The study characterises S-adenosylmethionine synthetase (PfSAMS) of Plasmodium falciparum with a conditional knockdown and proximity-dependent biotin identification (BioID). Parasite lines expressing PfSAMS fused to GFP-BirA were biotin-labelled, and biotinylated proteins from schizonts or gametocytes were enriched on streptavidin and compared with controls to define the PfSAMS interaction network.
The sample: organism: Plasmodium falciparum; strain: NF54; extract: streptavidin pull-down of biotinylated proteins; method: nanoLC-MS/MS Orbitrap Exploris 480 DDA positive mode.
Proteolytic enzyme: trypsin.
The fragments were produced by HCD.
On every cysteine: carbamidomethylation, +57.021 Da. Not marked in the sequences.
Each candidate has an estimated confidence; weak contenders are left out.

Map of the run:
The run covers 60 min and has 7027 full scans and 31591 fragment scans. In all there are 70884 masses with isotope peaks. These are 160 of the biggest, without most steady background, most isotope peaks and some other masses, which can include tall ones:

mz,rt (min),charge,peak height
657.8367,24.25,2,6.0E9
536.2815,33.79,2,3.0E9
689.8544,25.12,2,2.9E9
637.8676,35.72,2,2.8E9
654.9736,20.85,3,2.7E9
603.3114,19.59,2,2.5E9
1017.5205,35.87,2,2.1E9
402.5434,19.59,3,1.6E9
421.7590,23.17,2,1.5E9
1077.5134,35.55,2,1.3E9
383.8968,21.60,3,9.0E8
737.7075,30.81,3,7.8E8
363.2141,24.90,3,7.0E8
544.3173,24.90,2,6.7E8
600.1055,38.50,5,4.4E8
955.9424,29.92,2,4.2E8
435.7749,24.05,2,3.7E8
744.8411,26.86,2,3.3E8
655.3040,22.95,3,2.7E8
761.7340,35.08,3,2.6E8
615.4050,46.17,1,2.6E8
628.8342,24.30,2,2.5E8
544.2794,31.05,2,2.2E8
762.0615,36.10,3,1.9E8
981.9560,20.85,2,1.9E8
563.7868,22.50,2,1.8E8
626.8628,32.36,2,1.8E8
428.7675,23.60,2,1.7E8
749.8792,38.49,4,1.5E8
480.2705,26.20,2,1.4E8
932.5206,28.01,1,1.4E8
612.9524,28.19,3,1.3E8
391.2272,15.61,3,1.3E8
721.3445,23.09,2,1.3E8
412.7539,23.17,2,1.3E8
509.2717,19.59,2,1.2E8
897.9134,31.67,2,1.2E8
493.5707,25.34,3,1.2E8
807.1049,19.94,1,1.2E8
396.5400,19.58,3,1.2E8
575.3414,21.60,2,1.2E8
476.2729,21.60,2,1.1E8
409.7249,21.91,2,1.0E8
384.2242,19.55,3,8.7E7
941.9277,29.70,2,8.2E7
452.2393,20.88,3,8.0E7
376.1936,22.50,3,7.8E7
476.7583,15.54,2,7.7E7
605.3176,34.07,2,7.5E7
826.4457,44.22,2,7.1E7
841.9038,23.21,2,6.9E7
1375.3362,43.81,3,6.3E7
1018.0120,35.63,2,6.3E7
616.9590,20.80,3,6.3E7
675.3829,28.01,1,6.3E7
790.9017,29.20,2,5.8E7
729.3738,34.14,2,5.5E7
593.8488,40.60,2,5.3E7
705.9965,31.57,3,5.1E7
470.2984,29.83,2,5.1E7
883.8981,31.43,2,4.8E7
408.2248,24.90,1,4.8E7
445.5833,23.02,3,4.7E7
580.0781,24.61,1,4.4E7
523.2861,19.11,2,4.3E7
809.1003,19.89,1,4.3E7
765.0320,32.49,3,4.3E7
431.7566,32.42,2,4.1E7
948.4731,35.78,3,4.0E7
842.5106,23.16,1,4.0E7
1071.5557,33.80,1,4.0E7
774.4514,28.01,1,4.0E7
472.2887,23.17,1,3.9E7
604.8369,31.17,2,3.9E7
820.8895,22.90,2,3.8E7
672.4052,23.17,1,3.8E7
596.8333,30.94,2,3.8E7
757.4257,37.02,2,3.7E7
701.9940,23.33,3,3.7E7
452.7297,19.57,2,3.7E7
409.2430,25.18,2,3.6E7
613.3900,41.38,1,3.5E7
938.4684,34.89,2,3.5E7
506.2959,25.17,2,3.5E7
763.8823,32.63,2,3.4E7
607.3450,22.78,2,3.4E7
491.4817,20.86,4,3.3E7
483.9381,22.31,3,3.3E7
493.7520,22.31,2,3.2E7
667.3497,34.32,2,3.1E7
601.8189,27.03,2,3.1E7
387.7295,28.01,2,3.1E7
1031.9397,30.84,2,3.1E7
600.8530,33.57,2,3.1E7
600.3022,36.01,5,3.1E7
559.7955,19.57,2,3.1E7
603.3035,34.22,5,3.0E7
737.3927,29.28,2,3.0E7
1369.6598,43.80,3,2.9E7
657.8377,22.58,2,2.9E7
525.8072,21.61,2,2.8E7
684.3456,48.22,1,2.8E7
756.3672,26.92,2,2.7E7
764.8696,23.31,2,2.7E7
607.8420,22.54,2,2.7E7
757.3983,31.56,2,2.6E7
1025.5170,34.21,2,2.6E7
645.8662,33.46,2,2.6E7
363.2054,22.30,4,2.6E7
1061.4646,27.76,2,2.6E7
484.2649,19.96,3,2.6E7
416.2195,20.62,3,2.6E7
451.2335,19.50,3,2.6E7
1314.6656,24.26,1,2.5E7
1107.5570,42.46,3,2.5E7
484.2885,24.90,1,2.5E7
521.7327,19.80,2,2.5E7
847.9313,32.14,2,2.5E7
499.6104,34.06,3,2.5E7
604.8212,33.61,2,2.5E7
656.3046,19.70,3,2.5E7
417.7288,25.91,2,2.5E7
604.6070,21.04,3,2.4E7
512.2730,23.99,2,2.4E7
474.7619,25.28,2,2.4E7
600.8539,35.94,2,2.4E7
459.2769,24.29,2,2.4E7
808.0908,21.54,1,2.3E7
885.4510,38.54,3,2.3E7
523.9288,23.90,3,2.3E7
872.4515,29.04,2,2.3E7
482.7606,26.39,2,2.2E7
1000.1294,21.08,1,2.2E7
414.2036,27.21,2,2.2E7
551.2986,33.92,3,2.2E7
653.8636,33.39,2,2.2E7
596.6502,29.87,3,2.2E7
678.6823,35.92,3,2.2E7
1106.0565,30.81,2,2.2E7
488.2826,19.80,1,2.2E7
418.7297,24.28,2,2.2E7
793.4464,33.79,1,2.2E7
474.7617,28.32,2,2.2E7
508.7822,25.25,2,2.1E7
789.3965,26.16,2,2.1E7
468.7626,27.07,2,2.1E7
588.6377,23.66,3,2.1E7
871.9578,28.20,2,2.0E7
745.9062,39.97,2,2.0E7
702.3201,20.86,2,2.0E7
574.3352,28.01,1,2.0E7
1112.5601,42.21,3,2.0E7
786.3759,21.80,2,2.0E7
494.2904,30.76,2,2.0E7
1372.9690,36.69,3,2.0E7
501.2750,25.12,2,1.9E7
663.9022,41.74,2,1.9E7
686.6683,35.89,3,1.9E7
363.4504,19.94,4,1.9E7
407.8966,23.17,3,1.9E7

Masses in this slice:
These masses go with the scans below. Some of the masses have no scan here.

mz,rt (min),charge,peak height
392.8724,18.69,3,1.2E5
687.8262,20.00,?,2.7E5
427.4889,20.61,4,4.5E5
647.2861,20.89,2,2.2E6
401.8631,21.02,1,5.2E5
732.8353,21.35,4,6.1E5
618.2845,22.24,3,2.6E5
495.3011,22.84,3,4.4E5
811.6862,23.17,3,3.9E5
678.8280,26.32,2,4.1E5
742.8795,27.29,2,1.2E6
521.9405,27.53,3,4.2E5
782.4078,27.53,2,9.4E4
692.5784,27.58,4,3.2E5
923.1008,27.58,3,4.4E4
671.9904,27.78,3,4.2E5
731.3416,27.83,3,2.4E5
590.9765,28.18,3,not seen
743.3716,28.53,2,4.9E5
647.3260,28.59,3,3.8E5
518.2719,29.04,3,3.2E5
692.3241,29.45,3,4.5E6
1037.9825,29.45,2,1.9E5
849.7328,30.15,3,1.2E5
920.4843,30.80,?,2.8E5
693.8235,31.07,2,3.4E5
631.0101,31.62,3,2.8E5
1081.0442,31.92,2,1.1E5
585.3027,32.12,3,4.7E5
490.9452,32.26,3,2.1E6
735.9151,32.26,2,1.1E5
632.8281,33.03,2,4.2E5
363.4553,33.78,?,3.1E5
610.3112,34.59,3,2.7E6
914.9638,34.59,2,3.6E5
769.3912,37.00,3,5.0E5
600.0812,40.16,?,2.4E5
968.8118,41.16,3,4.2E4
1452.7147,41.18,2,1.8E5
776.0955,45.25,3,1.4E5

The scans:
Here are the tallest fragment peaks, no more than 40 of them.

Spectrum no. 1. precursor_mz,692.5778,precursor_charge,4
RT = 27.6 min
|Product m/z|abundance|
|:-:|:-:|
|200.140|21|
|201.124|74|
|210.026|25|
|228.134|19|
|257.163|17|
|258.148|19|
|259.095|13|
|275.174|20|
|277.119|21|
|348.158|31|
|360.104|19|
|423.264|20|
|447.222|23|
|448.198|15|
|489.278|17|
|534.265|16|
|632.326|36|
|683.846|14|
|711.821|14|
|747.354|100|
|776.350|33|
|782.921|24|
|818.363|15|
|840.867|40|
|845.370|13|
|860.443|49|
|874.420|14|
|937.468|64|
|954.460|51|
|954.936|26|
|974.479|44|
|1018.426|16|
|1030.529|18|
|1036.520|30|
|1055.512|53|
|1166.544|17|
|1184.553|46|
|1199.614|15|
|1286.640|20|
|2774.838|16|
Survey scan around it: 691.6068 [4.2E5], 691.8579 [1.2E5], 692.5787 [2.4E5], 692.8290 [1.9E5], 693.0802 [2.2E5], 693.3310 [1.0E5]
Fragment annotation: 275.174 (y2 +QK), 632.326 (y5 +DEI), 747.354 (y6 +D), 860.443 (y7 +I), 974.479 (y8 +N), 1018.426 (b9), 711.821 (b12(2+) +KFE), 776.350 (b13(2+) +E), 840.867 (b14(2+) +E), 257.163 (y2-H2O), 258.148 (y2-NH3), 360.104 (internal DDE)
Likeliest peptide: KIEDENDSSKFEEEINIDDEIQK [good]

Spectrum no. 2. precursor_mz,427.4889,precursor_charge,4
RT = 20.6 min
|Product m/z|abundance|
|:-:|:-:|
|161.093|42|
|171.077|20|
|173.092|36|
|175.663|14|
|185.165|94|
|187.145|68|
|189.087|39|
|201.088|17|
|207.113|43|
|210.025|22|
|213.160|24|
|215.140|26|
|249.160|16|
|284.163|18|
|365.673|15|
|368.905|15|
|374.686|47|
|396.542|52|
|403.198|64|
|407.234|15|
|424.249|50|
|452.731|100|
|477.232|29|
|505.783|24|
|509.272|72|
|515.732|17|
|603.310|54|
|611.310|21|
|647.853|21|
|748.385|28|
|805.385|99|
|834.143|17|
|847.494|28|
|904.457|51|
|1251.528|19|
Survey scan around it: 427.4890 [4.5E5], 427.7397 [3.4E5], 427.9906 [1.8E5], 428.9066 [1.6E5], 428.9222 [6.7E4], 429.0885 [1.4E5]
Fragment annotation: no assignments
Likeliest peptide: no peptide assigned

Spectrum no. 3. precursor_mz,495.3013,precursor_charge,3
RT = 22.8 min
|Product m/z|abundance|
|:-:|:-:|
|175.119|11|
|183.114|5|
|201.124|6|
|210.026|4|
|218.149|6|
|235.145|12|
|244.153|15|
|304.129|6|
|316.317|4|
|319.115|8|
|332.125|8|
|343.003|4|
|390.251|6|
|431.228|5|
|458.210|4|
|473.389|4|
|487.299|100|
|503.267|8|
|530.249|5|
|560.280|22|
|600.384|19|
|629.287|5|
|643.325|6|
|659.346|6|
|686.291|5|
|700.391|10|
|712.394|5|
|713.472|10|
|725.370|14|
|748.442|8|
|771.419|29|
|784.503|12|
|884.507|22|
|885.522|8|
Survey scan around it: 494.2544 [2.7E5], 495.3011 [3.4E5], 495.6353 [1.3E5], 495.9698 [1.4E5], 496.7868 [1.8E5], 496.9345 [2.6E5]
Fragment annotation: 175.119 (y1 +R), 390.251 (y3 +SK), 487.299 (y4 +P), 244.153 (y4(2+)), 600.384 (y5 +I), 713.472 (y6 +I), 784.503 (y7 +A), 700.391 (b6), 771.419 (b7 +A), 884.507 (b8 +I), 235.145 (y4-H2O(2+))
Likeliest peptide: KITEEVAIIPSKR [firm]

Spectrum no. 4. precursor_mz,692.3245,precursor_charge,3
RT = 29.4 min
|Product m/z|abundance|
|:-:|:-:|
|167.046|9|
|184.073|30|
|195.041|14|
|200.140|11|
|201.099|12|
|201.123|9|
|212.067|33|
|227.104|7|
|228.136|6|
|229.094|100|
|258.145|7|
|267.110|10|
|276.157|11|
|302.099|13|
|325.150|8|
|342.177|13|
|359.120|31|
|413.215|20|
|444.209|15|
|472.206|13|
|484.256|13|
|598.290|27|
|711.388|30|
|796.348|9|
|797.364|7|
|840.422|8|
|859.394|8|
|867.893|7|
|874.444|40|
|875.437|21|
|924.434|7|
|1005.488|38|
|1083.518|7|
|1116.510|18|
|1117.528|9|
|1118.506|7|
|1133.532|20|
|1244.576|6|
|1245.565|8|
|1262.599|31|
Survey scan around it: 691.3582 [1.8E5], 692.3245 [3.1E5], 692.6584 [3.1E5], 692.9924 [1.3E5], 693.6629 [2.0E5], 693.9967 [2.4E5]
Fragment annotation: 276.157 (y2 +EK), 413.215 (y3 +H), 484.256 (y4 +A), 598.290 (y5 +N), 711.388 (y6 +L), 874.444 (y7 +Y), 1005.488 (y8 +M), 1133.532 (y9 +Q), 1262.599 (y10 +E), 229.094 (b2 +NN), 342.177 (b3 +I), 258.145 (y2-H2O), 1116.510 (y9-NH3), 1244.576 (y10-H2O), 1245.565 (y10-NH3), 212.067 (b2-NH3), 325.150 (b3-NH3), 796.348 (b8-NH3), 201.099 (a2), 200.140 (internal NI-CO), 228.136 (internal NI), 267.110 (internal HE), 302.099 (internal ADD), 359.120 (internal GADD)
Likeliest peptide: NNIGADDIEQMYLNAHEK [firm]

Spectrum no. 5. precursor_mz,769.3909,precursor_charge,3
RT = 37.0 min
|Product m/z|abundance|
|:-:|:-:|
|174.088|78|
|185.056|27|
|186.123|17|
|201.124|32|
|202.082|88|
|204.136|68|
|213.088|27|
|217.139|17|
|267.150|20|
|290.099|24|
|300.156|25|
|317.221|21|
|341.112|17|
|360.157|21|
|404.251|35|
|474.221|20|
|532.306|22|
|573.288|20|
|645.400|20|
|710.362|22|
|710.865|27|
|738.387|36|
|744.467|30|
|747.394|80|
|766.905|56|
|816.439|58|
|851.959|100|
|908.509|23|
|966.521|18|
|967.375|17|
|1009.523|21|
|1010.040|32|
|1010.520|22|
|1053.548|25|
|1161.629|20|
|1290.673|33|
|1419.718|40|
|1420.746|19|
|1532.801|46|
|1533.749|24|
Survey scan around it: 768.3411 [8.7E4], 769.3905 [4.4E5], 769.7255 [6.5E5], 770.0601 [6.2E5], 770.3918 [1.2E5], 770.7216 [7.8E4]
Fragment annotation: 204.136 (y2 +GK), 317.221 (y3 +I), 404.251 (y4 +S), 532.306 (y5 +Q), 645.400 (y6 +L), 744.467 (y7 +V), 1161.629 (y10 +CEK), 1290.673 (y11 +E), 1419.718 (y12 +E), 710.362 (y12(2+)), 1532.801 (y13 +L), 766.905 (y13(2+)), 816.439 (y14(2+) +V), 851.959 (y15(2+) +A), 908.509 (y16(2+) +I), 1009.523 (y18(2+) +SD), 202.082 (b2 +NS), 186.123 (y2-H2O), 185.056 (b2-NH3), 174.088 (a2), 201.124 (internal SI), 290.099 (internal SSD), 300.156 (internal DIA), 710.865 (y12(2+) 13C)
Likeliest peptide: NSSSDIAVLEECEKVLQSIGK [firm]

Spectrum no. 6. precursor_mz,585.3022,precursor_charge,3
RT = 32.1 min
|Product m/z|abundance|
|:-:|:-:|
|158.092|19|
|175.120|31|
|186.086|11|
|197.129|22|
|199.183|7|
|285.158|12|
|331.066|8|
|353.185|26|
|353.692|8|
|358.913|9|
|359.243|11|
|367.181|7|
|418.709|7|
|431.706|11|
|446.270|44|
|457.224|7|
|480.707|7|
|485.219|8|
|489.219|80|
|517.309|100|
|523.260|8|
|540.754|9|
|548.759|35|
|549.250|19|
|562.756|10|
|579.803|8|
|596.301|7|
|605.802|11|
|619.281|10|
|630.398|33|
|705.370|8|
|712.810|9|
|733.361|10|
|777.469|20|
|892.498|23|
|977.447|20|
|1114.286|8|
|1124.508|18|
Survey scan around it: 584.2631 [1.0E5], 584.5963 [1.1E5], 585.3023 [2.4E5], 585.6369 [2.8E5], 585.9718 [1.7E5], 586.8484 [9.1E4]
Fragment annotation: 175.120 (y1 +R), 359.243 (y3 +LA), 446.270 (y4 +S), 517.309 (y5 +A), 630.398 (y6 +L), 777.469 (y7 +F), 892.498 (y8 +D), 579.803 (y10(2+) +HE), 353.185 (b3 +(pyro)-QLQ), 596.301 (b5 +KD), 733.361 (b6 +H), 367.181 (b6(2+)), 431.706 (b7(2+) +E), 977.447 (b8 +D), 489.219 (b8(2+)), 1124.508 (b9 +F), 562.756 (b9(2+)), 158.092 (y1-NH3), 480.707 (b8-NH3(2+)), 197.129 (a2), 705.370 (a6)
Likeliest peptide: (pyro)-QLQKDHEDFLASLAR [firm]

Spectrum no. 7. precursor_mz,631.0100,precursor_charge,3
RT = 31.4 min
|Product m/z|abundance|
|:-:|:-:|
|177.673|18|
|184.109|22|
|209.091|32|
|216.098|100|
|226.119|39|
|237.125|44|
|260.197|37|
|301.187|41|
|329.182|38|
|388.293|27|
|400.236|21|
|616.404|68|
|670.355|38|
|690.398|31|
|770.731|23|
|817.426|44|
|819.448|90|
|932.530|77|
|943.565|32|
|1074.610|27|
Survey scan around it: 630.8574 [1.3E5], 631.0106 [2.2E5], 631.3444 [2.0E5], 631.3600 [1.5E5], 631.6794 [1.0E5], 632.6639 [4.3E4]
Fragment annotation: 260.197 (y2 +IK), 388.293 (y3 +K), 616.404 (y5 +ID), 943.565 (y8 +NNV), 1074.610 (y9 +M), 670.355 (b6), 817.426 (b7 +F), 226.119 (b2-NH3)
Likeliest peptide: NKNEALFMNNVIDKIK [good]
Probable co-eluting peptide: TGGLLEESTLIK, charge 2, m/z 630.86; its peaks: 216.098 (b3), 329.182 (b4), 819.448 (y7), 932.530 (y8)

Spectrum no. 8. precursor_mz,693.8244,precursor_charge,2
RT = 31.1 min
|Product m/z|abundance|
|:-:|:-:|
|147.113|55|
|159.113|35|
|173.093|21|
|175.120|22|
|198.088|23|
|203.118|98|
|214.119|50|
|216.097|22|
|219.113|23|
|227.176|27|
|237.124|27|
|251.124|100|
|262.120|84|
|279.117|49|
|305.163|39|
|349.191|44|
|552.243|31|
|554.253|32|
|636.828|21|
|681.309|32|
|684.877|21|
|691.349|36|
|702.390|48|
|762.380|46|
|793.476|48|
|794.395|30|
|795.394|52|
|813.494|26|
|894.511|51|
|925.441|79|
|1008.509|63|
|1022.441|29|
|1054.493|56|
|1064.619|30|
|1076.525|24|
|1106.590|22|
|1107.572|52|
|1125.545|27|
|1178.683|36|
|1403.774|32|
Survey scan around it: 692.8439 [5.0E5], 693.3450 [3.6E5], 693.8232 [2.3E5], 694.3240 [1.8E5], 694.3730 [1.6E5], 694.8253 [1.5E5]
Fragment annotation: 147.113 (y1 +K), 349.191 (y3 +MA), 691.349 (y6 +DNL), 762.380 (y7 +A), 925.441 (y8 +Y), 1054.493 (y9 +E), 1125.545 (y10 +A), 262.120 (b3 +GGF)
Likeliest peptide: GGFAEYADNLMAK [firm]

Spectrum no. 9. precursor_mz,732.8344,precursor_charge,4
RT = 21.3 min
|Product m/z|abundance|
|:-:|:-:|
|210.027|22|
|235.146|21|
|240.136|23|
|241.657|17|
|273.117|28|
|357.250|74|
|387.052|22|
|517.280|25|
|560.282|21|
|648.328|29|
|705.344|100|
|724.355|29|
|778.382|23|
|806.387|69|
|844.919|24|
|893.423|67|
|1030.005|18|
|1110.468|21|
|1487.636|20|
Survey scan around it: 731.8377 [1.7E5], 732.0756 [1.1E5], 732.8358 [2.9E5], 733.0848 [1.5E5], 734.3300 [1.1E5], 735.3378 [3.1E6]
Fragment annotation: 357.250 (y3 +PLK), 517.280 (y4 +C), 648.328 (y5 +M), 705.344 (y6 +G), 806.387 (y7 +T), 893.423 (y8 +S), 1110.468 (y10 +GC), 240.136 (b2-H2O)
Likeliest peptide: EKTETQEESLNKEAAEGCSTGMCPLK via the M+1 peak [good]

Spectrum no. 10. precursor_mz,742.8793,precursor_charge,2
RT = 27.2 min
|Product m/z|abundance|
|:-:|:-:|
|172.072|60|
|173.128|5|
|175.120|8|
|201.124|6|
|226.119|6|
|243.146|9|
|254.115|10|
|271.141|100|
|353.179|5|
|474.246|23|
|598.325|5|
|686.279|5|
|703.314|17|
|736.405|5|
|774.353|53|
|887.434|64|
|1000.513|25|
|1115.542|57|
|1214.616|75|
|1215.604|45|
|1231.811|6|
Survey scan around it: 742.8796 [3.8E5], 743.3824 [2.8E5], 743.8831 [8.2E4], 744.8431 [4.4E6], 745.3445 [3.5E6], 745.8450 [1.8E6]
Fragment annotation: 175.120 (y1 +R), 474.246 (y4 +QGN), 703.314 (y6 +ND), 774.353 (y7 +A), 887.434 (y8 +I), 1000.513 (y9 +I), 1115.542 (y10 +D), 1214.616 (y11 +V), 172.072 (b2 +NG), 271.141 (b3 +V), 598.325 (b6 +VDI), 686.279 (y6-NH3), 254.115 (b3-NH3), 353.179 (b4-NH3), 243.146 (a3)
Likeliest peptide: NGVVDIIANDQGNR [firm]

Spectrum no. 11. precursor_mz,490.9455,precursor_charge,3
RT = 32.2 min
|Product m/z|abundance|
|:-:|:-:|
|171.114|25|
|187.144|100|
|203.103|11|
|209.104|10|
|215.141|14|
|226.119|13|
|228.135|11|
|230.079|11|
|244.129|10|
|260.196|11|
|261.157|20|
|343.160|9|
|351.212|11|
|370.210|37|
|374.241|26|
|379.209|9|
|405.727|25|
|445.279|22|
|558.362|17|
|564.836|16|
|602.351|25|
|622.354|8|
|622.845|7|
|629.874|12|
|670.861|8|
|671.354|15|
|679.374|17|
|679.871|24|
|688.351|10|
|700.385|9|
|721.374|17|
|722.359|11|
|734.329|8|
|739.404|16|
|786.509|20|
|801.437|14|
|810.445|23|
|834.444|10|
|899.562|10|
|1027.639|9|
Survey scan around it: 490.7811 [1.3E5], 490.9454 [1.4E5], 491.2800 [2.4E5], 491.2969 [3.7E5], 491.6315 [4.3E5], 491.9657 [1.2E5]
Fragment annotation: 260.196 (y2 +LK), 786.509 (y7), 564.836 (y10(2+) +DQV), 622.354 (y11(2+) +D), 679.374 (y12(2+) +N), 228.135 (b2 +LN), 343.160 (b3 +D), 670.861 (y12-NH3(2+)), 679.871 (y12(2+) 13C)
Likeliest peptide: LNDDQVKDILGLK [good]

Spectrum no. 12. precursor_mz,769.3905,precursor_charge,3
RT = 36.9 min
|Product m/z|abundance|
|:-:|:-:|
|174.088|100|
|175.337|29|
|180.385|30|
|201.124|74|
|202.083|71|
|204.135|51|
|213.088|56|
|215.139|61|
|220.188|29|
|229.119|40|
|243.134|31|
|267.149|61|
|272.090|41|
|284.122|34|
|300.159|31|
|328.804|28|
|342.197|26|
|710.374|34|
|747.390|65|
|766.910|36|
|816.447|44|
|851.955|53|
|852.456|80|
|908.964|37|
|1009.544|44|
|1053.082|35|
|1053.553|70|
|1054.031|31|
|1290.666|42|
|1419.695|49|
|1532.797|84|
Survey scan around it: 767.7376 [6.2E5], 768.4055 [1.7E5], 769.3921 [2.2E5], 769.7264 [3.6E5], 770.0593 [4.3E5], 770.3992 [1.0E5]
The same precursor as scan 5 and at about the same time. Shared peaks include scan 5's y11, y12, y12(2+), y13, y13(2+), y14(2+), y15(2+) and y18(2+).
Fragment annotation: 204.135 (y2 +GK), 1290.666 (y11), 1419.695 (y12 +E), 710.374 (y12(2+)), 1532.797 (y13 +L), 766.910 (y13(2+)), 816.447 (y14(2+) +V), 851.955 (y15(2+) +A), 1009.544 (y18(2+) +SDI), 202.083 (b2 +NS), 272.090 (b3-NH3), 174.088 (a2), 201.124 (internal SI), 215.139 (internal LE-CO), 229.119 (internal DI), 243.134 (internal LE), 300.159 (internal DIA), 852.456 (y15(2+) 13C)
Likeliest peptide: NSSSDIAVLEECEKVLQSIGK [good]

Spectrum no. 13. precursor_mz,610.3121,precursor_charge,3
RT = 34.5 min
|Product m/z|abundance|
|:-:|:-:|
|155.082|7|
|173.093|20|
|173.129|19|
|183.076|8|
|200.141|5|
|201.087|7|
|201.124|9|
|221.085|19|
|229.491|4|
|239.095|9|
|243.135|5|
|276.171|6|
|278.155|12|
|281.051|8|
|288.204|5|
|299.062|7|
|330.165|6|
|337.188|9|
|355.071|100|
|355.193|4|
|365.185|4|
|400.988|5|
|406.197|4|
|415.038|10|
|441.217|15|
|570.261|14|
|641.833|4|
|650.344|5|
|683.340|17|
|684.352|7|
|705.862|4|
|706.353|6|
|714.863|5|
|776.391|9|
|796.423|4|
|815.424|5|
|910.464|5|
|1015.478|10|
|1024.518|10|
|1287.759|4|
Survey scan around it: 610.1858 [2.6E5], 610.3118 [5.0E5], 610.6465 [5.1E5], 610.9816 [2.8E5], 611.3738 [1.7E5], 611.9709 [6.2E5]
Fragment annotation: 278.155 (y2 +MK), 441.217 (y3 +Y), 570.261 (y4 +E), 683.340 (y5 +L), 796.423 (y6 +L), 910.464 (y7 +N), 1024.518 (y8 +N), 650.344 (y10(2+) +FK), 714.863 (y11(2+) +E), 201.087 (b2 +EA), 776.391 (b13(2+)), 641.833 (y10-NH3(2+)), 705.862 (y11-H2O(2+)), 706.353 (y11-NH3(2+)), 183.076 (b2-H2O), 1015.478 (b9-H2O), 173.093 (a2), 330.165 (internal SLE), 406.197 (internal LEY)
Likeliest peptide: EASLEFKNNLLEYMK [firm]

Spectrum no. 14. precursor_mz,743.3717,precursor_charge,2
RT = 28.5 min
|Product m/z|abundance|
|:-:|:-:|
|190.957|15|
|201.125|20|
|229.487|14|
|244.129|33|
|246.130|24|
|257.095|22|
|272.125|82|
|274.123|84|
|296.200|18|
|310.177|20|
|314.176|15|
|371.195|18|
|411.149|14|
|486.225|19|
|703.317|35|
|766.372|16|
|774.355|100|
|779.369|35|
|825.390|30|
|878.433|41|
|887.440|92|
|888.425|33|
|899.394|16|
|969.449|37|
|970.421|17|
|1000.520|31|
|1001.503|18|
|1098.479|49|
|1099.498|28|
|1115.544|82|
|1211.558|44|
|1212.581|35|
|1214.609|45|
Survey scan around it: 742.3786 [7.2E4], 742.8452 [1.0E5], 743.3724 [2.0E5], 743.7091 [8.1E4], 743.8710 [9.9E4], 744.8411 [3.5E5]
Compared with scan 10, this peptide measures about 0.98 Da heavier. Recurring here: scan 10's y6, y7, y8, y9, y10 and y11. Moved by the same mass: that scan's b3 to 272.125.
Fragment annotation: 703.317 (y6), 774.355 (y7 +A), 887.440 (y8 +I), 1000.520 (y9 +I), 1115.544 (y10 +D), 1214.609 (y11 +V), 272.125 (b3 +N(deam)GV), 371.195 (b4 +V), 486.225 (b5 +D), 244.129 (a3), 314.176 (internal VVD)
Likeliest peptide: N(deam)GVVDIIANDQGNR [good]

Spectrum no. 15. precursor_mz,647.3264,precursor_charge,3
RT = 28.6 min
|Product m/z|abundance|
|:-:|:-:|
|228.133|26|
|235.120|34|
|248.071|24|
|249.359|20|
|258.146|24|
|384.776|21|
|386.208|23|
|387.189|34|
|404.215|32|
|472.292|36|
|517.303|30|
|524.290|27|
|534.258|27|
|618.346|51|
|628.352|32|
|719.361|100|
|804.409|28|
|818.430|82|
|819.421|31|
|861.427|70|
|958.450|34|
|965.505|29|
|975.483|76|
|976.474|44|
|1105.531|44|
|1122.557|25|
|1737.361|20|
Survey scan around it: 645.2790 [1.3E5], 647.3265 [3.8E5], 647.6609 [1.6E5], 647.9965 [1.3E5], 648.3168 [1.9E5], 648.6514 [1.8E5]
Fragment annotation: 404.215 (y3 +QEK), 517.303 (y4 +I), 618.346 (y5 +T), 804.409 (y7 +GE), 861.427 (y8 +G), 975.483 (y9 +N), 1122.557 (y10 +F), 472.292 (b4), 719.361 (b6 +SC), 818.430 (b7 +V), 965.505 (b8 +F), 258.146 (y2-H2O), 386.208 (y3-H2O), 387.189 (y3-NH3), 958.450 (y9-NH3), 1105.531 (y10-NH3), 248.071 (internal SC)
Likeliest peptide: KLMVSCVFNGGETIQEK [firm]

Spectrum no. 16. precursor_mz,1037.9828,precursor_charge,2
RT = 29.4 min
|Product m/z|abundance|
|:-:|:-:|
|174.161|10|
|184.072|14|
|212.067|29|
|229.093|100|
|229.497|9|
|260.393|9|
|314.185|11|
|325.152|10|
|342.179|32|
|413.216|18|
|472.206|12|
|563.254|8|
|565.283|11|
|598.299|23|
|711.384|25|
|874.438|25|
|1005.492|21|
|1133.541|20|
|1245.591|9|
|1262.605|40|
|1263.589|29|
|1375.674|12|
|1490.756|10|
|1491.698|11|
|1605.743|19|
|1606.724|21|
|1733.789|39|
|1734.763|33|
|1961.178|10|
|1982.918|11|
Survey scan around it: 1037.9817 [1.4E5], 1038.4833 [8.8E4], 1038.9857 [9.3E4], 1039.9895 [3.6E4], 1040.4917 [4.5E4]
Same neutral mass as scan 4, at another charge and at about the same time. The peaks in common include that scan's b3, y3, y5, y6, y7, y8, y9 and y10.
Fragment annotation: 413.216 (y3 +HEK), 598.299 (y5 +NA), 711.384 (y6 +L), 874.438 (y7 +Y), 1005.492 (y8 +M), 1133.541 (y9 +Q), 1262.605 (y10 +E), 1375.674 (y11 +I), 1605.743 (y13 +DD), 1733.789 (y15 +GA), 229.093 (b2 +NN), 342.179 (b3 +I), 212.067 (b2-NH3), 325.152 (b3-NH3), 314.185 (a3)
Likeliest peptide: NNIGADDIEQMYLNAHEK [firm]

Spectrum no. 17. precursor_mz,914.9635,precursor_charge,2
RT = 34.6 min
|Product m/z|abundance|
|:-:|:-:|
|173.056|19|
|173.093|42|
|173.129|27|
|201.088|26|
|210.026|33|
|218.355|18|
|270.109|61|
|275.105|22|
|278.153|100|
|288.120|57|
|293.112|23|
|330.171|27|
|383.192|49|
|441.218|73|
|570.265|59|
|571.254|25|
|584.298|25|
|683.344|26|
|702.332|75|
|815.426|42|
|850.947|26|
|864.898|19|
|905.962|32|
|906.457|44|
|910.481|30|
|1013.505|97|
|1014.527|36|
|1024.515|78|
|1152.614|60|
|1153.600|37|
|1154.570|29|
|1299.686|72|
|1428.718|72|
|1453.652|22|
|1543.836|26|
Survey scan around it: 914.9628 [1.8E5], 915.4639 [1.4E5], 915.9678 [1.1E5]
Same neutral mass as scan 13, at another charge and at about the same time. Shared peaks include scan 13's b2, y2, y3, y4, y5, y7 and y8.
Fragment annotation: 278.153 (y2 +MK), 441.218 (y3 +Y), 570.265 (y4 +E), 683.344 (y5 +L), 910.481 (y7 +NL), 1024.515 (y8 +N), 1152.614 (y9 +K), 1299.686 (y10 +F), 1428.718 (y11 +E), 201.088 (b2 +EA), 288.120 (b3 +S), 270.109 (b3-H2O), 383.192 (b4-H2O), 173.093 (a2), 905.962 (parent-H2O(2+)), 906.457 (parent-NH3(2+)), 275.105 (internal EY-H2O), 293.112 (internal EY)
Likeliest peptide: EASLEFKNNLLEYMK [firm]

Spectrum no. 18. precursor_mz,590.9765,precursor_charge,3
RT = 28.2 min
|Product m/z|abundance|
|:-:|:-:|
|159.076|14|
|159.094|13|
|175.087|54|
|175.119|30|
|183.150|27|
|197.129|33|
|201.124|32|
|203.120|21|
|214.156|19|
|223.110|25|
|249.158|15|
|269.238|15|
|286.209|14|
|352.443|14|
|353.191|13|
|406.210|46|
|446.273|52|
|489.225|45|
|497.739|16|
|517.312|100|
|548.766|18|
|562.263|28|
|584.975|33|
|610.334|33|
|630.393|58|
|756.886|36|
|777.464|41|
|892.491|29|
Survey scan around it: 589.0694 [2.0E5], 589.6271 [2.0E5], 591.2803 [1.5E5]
Against scan 6, this peptide measures about 17.02 Da heavier. Shared peaks include scan 6's y1, y4, y5, y6, y7 and y8. Moved by the same mass, divided by the ion's charge: scan 6's b8(2+) to 497.739.
Fragment annotation: 175.119 (y1 +R), 446.273 (y4 +SLA), 517.312 (y5 +A), 630.393 (y6 +L), 777.464 (y7 +F), 892.491 (y8 +D), 497.739 (b8(2+)), 489.225 (b8-NH3(2+)), 562.263 (b9-H2O(2+)), 214.156 (a2), 584.975 (parent-H2O(3+)), 159.076 (internal AS), 201.124 (internal SL)
Likeliest peptide: QLQKDHEDFLASLAR [good]

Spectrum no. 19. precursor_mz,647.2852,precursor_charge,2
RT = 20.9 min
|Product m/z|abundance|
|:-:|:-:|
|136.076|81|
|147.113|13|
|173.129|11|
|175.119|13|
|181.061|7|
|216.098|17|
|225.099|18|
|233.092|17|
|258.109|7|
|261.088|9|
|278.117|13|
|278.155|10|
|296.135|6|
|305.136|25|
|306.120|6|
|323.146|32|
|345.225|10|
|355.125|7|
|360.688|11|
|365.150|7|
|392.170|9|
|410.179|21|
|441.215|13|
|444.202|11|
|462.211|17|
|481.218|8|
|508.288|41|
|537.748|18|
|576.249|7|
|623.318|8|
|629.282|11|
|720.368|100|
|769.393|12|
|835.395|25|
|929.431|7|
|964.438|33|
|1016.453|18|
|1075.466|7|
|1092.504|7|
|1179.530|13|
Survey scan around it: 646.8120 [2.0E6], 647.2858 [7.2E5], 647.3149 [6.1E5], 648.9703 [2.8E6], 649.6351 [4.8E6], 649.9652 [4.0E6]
Fragment annotation: 147.113 (y1 +K), 278.155 (y2 +M), 441.215 (y3 +Y), 769.393 (y6 +TNI), 929.431 (y7 +C), 1016.453 (y8 +S), 278.117 (b2 +YN), 365.150 (b3 +S), 261.088 (b2-NH3), 136.076 (immonium Y)
Likeliest peptide: YNSCTNIYMK [firm]
Probable co-eluting peptide: LSQEDPDYGIR, charge 2, m/z 646.81; its peaks: 175.119 (y1), 345.225 (y3), 508.288 (y4), 623.318 (y5), 720.368 (y6), 835.395 (y7), 964.438 (y8), 1092.504 (y9), 1179.530 (y10)

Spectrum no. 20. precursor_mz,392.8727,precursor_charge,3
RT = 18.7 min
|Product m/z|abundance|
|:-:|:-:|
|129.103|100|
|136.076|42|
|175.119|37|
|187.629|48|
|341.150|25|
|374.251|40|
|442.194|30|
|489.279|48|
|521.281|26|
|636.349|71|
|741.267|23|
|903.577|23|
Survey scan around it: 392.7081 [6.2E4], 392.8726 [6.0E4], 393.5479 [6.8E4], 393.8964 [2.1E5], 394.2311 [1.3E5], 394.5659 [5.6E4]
Fragment annotation: 175.119 (y1 +R), 374.251 (y3 +AK), 187.629 (y3(2+)), 489.279 (y4 +D), 636.349 (y5 +F), 341.150 (b3 +PEN), 442.194 (b4 +T)
Likeliest peptide: PENTVFDAKR [firm]

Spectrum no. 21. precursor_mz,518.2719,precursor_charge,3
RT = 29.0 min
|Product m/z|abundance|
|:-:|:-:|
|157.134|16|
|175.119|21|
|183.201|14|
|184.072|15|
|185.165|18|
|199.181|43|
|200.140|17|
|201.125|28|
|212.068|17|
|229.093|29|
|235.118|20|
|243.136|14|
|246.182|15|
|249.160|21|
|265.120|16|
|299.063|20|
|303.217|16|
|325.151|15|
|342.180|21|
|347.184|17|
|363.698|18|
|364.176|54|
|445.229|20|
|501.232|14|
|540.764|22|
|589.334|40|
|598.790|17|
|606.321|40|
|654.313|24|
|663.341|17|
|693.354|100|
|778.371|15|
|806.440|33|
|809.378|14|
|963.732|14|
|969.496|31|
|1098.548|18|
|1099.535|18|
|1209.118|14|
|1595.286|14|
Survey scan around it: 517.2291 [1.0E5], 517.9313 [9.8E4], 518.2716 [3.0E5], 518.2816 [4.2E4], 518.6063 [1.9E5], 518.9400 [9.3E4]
Fragment annotation: 303.217 (y2 +RK), 606.321 (y5 +STD), 693.354 (y6 +S), 347.184 (y6(2+)), 806.440 (y7 +I), 969.496 (y8 +Y), 1098.548 (y9 +E), 229.093 (b2 +NN), 342.180 (b3 +L), 540.764 (y9-H2O(2+)), 212.068 (b2-NH3), 325.151 (b3-NH3)
Likeliest peptide: NNLIEYISSTDRK [firm]

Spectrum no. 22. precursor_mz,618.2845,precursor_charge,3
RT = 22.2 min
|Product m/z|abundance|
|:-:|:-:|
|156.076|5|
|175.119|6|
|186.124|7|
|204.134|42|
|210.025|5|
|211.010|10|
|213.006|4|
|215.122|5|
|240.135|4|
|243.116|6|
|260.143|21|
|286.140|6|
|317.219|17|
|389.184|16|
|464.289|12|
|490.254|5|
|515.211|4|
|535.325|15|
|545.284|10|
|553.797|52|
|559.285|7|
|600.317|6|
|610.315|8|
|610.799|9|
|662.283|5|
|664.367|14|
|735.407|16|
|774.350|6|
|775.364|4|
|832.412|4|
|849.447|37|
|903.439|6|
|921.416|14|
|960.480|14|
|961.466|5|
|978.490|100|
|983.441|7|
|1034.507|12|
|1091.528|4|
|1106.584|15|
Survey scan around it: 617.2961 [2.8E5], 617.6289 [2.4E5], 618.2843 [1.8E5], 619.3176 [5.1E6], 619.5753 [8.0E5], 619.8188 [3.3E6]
Fragment annotation: 175.119 (y1 +R), 490.254 (y4 +DIS), 983.441 (y8)
Likeliest peptide: SDQTFYKYNTDDISR [tentative]

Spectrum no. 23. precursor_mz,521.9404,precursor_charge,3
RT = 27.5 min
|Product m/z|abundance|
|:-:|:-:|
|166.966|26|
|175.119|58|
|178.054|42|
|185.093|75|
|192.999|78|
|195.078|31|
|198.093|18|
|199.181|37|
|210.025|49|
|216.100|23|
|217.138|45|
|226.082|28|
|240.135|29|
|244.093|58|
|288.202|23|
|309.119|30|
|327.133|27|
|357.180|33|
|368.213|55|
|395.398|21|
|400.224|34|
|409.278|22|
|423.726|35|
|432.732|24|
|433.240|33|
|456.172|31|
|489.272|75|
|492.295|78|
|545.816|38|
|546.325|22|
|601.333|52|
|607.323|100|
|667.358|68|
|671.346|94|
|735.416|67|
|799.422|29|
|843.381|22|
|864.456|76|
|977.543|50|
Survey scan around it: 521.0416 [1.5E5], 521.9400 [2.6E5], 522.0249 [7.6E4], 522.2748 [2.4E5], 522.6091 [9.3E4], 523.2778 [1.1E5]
Fragment annotation: 175.119 (y1 +R), 288.202 (y2 +I), 492.295 (y4 +GF), 607.323 (y5 +D), 735.416 (y6 +K), 368.213 (y6(2+)), 864.456 (y7 +E), 432.732 (y7(2+)), 977.543 (y8 +L), 489.272 (y8(2+)), 545.816 (y9(2+) +L), 667.358 (y11(2+) +NE), 423.726 (y7-H2O(2+)), 601.333 (y10-H2O(2+)), 327.133 (b3-H2O), 456.172 (b4-H2O), 216.100 (internal TN), 226.082 (internal NE-H2O), 244.093 (internal NE), 357.180 (internal NEL)
Likeliest peptide: ETNELLEKDGFIR [firm]

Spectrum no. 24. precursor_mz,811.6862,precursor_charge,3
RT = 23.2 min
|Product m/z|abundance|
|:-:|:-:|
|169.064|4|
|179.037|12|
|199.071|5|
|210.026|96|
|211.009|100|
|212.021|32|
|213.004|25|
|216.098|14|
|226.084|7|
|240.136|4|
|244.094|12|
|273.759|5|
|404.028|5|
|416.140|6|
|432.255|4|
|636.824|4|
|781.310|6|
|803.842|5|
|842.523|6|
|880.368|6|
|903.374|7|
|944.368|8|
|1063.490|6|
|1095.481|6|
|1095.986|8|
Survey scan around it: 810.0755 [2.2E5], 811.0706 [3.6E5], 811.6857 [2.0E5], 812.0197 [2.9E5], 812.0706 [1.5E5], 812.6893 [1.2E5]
Fragment annotation: 781.310 (y6), 944.368 (y7 +Y), 803.842 (y12(2+)), 903.374 (y14(2+) +AQ), 1095.481 (y18(2+)), 244.094 (b2 +NE), 416.140 (b4 +GD), 880.368 (y7-CH4SO), 1063.490 (y18-CH4SO(2+)), 226.084 (b2-H2O), 216.098 (a2), 1095.986 (y18(2+) 13C)
Likeliest peptide: NEGDLVAQKEEFEYDENM(ox)EK [good]

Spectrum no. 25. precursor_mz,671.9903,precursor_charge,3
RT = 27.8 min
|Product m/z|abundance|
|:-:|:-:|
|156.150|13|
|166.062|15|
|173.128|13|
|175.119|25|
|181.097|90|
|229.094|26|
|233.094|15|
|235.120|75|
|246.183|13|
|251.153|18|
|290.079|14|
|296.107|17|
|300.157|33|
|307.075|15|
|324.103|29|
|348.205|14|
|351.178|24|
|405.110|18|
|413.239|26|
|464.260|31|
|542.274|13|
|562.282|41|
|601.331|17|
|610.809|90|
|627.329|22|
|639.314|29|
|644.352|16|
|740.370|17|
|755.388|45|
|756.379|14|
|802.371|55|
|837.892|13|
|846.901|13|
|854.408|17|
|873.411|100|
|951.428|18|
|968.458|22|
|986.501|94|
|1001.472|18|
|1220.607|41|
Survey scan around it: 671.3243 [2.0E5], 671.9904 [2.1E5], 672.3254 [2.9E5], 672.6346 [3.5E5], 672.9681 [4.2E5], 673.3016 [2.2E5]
Fragment annotation: 246.183 (y2 +VK), 639.314 (y5 +DMF), 740.370 (y6 +T), 854.408 (y7 +N), 968.458 (y8 +N), 351.178 (b3 +NVH), 464.260 (b4 +L), 627.329 (b5 +Y), 755.388 (b6 +Q), 951.428 (y8-NH3)
Likeliest peptide: NVHLYQYQNNTDMFVK [firm]

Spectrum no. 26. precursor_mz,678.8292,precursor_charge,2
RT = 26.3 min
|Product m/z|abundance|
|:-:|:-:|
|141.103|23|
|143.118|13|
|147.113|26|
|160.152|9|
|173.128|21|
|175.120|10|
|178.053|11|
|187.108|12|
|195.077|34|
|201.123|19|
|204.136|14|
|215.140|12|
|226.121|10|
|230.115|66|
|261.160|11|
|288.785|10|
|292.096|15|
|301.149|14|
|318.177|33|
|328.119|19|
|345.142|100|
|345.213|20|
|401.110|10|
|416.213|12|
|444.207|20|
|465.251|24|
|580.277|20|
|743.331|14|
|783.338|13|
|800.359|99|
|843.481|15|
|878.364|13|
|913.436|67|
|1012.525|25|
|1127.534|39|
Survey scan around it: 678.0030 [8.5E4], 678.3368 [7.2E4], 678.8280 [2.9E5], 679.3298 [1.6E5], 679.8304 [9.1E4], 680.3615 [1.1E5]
Fragment annotation: 147.113 (y1 +K), 204.136 (y2 +G), 318.177 (y3 +N), 465.251 (y4 +F), 580.277 (y5 +D), 743.331 (y6 +Y), 800.359 (y7 +G), 913.436 (y8 +I), 1012.525 (y9 +V), 1127.534 (y10 +D), 230.115 (b2 +TQ), 345.142 (b3 +D), 444.207 (b4 +V), 187.108 (y2-NH3), 301.149 (y3-NH3), 783.338 (y7-NH3), 328.119 (b3-NH3), 416.213 (a4)
Likeliest peptide: TQDVIGYDFNGK [firm]

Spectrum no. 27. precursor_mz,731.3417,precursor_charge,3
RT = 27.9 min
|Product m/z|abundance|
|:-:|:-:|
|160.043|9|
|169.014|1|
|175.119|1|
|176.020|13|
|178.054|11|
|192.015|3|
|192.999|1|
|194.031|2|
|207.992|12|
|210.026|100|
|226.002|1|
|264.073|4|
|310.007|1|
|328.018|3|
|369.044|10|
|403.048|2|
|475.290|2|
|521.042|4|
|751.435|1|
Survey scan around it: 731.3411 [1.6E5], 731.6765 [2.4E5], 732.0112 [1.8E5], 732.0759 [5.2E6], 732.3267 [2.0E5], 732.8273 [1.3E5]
Fragment annotation: 475.290 (y4), 751.435 (y6 +YI)
Likeliest peptide: EKQNEEYFDEEYIIQSK [tentative]

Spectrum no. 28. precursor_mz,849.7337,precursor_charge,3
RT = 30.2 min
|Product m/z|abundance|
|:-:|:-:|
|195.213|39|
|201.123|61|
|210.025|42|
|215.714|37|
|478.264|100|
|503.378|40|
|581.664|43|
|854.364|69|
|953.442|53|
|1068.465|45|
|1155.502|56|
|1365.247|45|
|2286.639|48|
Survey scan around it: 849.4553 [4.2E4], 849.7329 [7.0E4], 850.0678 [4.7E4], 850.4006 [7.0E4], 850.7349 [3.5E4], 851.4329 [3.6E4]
Fragment annotation: 478.264 (y4), 854.364 (y7 +CSE), 953.442 (y8 +V), 1068.465 (y9 +D), 1155.502 (y10 +S), 201.123 (b2 +SI)
Likeliest peptide: SIESQEAKVCFLSDVCSEPAYK [good]

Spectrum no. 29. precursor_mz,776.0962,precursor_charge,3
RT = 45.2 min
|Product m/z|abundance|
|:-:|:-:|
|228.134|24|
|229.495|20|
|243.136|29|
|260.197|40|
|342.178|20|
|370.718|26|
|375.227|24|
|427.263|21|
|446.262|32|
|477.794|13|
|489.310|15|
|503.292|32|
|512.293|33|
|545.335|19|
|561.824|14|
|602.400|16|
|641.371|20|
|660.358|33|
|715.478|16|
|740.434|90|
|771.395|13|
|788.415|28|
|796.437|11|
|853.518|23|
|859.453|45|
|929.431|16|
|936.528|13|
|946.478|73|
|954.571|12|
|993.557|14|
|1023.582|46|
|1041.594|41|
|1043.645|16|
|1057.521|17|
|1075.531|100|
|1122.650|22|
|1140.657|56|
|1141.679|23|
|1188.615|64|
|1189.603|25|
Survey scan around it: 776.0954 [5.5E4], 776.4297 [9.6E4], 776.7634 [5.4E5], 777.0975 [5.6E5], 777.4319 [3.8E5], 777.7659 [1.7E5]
Fragment annotation: 489.310 (y4), 602.400 (y5 +L), 715.478 (y6 +L), 1043.645 (y9 +NTL), 228.134 (b2 +IN), 342.178 (b3 +N)
Likeliest peptide: INNLNDDLEELNTLLLSVKR [good]
Probable co-eluting peptide: KIEGVNVLTSVIESAQDVADLK, charge 3, m/z 776.76; its peaks: 260.197 (y2), 446.262 (y4), 660.358 (y6), 788.415 (y7), 859.453 (y8), 946.478 (y9), 1041.594 (b10), 1140.657 (b11)

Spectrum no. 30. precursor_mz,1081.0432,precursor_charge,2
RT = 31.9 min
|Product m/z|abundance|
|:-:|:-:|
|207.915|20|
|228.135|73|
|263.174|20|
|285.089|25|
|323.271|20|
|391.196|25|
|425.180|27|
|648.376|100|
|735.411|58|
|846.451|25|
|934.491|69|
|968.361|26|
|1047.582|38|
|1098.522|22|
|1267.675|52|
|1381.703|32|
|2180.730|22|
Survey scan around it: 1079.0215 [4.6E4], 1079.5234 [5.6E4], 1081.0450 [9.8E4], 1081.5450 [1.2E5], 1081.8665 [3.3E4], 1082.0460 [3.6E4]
Fragment annotation: 648.376 (y5), 735.411 (y6 +S), 934.491 (y8 +AQ), 1047.582 (y9 +L), 1267.675 (y11 +GY), 1381.703 (y12 +N), 228.135 (b2 +IN), 391.196 (b3 +Y), 846.451 (y7-NH3), 425.180 (internal NYF)
Likeliest peptide: INYFNQNGYLAQSPQLYK [good]

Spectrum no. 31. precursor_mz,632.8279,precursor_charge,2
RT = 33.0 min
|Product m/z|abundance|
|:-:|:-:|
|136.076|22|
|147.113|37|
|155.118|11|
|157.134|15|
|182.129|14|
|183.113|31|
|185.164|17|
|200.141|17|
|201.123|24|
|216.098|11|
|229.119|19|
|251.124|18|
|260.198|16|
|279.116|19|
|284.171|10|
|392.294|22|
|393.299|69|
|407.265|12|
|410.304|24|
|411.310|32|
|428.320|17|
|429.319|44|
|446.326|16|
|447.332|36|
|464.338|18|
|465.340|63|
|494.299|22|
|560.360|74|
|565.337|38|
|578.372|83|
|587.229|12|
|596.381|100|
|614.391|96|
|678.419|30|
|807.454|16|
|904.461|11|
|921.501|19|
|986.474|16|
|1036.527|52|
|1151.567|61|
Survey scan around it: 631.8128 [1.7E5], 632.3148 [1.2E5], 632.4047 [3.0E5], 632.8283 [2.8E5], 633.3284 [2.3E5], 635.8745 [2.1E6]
Fragment annotation: 147.113 (y1 +K), 260.198 (y2 +I), 407.265 (y3 +F), 494.299 (y4 +S), 565.337 (y5 +A), 678.419 (y6 +I), 807.454 (y7 +E), 921.501 (y8 +N), 1036.527 (y9 +D), 1151.567 (y10 +D), 229.119 (b2 +ID), 587.229 (b5 +DNE), 904.461 (y8-NH3), 201.123 (a2)
Likeliest peptide: IDDNEIASFIK [firm]

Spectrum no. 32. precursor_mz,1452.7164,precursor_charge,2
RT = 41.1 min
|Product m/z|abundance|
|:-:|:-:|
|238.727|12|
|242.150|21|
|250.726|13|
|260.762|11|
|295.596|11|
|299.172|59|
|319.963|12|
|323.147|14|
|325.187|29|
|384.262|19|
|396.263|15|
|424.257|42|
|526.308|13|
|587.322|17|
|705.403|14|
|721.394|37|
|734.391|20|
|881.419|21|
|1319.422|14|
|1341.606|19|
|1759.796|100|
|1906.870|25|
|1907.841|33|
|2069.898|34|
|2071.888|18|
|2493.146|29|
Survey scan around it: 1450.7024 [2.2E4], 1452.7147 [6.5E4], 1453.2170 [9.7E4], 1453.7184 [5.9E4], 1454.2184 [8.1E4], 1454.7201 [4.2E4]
Fragment annotation: 721.394 (y6), 881.419 (y7 +C), 1341.606 (y11), 1759.796 (y15), 1906.870 (y16 +F), 2069.898 (y17 +Y), 2493.146 (y21), 242.150 (b2 +LQ), 299.172 (b3 +G), 325.187 (internal PLN), 424.257 (internal PLNV), 587.322 (internal PLNVY), 734.391 (internal PLNVYF)
Likeliest peptide: LQGIPLNVYFPYSATEETCPYNISK [good]

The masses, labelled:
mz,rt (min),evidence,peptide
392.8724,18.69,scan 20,PENTVFDAKR
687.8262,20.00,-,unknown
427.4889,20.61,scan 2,unknown
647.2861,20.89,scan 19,YNSCTNIYMK
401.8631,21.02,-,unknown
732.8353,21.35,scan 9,EKTETQEESLNKEAAEGCSTGMCPLK via the M+1 peak
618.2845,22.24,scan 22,SDQTFYKYNTDDISR (uncertain)
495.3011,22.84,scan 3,KITEEVAIIPSKR
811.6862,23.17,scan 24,NEGDLVAQKEEFEYDENM(ox)EK
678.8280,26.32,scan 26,TQDVIGYDFNGK
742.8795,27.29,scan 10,NGVVDIIANDQGNR
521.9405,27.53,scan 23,ETNELLEKDGFIR
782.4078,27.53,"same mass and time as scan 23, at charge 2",ETNELLEKDGFIR
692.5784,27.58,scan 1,KIEDENDSSKFEEEINIDDEIQK
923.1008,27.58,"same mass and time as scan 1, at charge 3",KIEDENDSSKFEEEINIDDEIQK
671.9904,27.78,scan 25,NVHLYQYQNNTDMFVK
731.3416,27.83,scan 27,EKQNEEYFDEEYIIQSK (uncertain)
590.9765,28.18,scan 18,QLQKDHEDFLASLAR
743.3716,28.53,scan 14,N(deam)GVVDIIANDQGNR
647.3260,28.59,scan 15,KLMVSCVFNGGETIQEK
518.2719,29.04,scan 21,NNLIEYISSTDRK
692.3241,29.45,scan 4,NNIGADDIEQMYLNAHEK
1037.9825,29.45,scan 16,NNIGADDIEQMYLNAHEK
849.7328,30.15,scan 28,SIESQEAKVCFLSDVCSEPAYK
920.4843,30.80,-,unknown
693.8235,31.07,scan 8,GGFAEYADNLMAK
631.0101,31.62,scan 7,NKNEALFMNNVIDKIK
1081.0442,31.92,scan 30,INYFNQNGYLAQSPQLYK
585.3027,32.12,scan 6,(pyro)-QLQKDHEDFLASLAR
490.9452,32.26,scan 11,LNDDQVKDILGLK
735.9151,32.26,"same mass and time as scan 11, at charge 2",LNDDQVKDILGLK
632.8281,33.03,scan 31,IDDNEIASFIK
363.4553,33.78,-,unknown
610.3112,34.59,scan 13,EASLEFKNNLLEYMK
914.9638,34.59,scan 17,EASLEFKNNLLEYMK
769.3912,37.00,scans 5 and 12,NSSSDIAVLEECEKVLQSIGK
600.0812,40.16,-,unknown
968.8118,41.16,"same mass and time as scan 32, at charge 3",LQGIPLNVYFPYSATEETCPYNISK
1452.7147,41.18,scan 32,LQGIPLNVYFPYSATEETCPYNISK
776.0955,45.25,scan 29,INNLNDDLEELNTLLLSVKR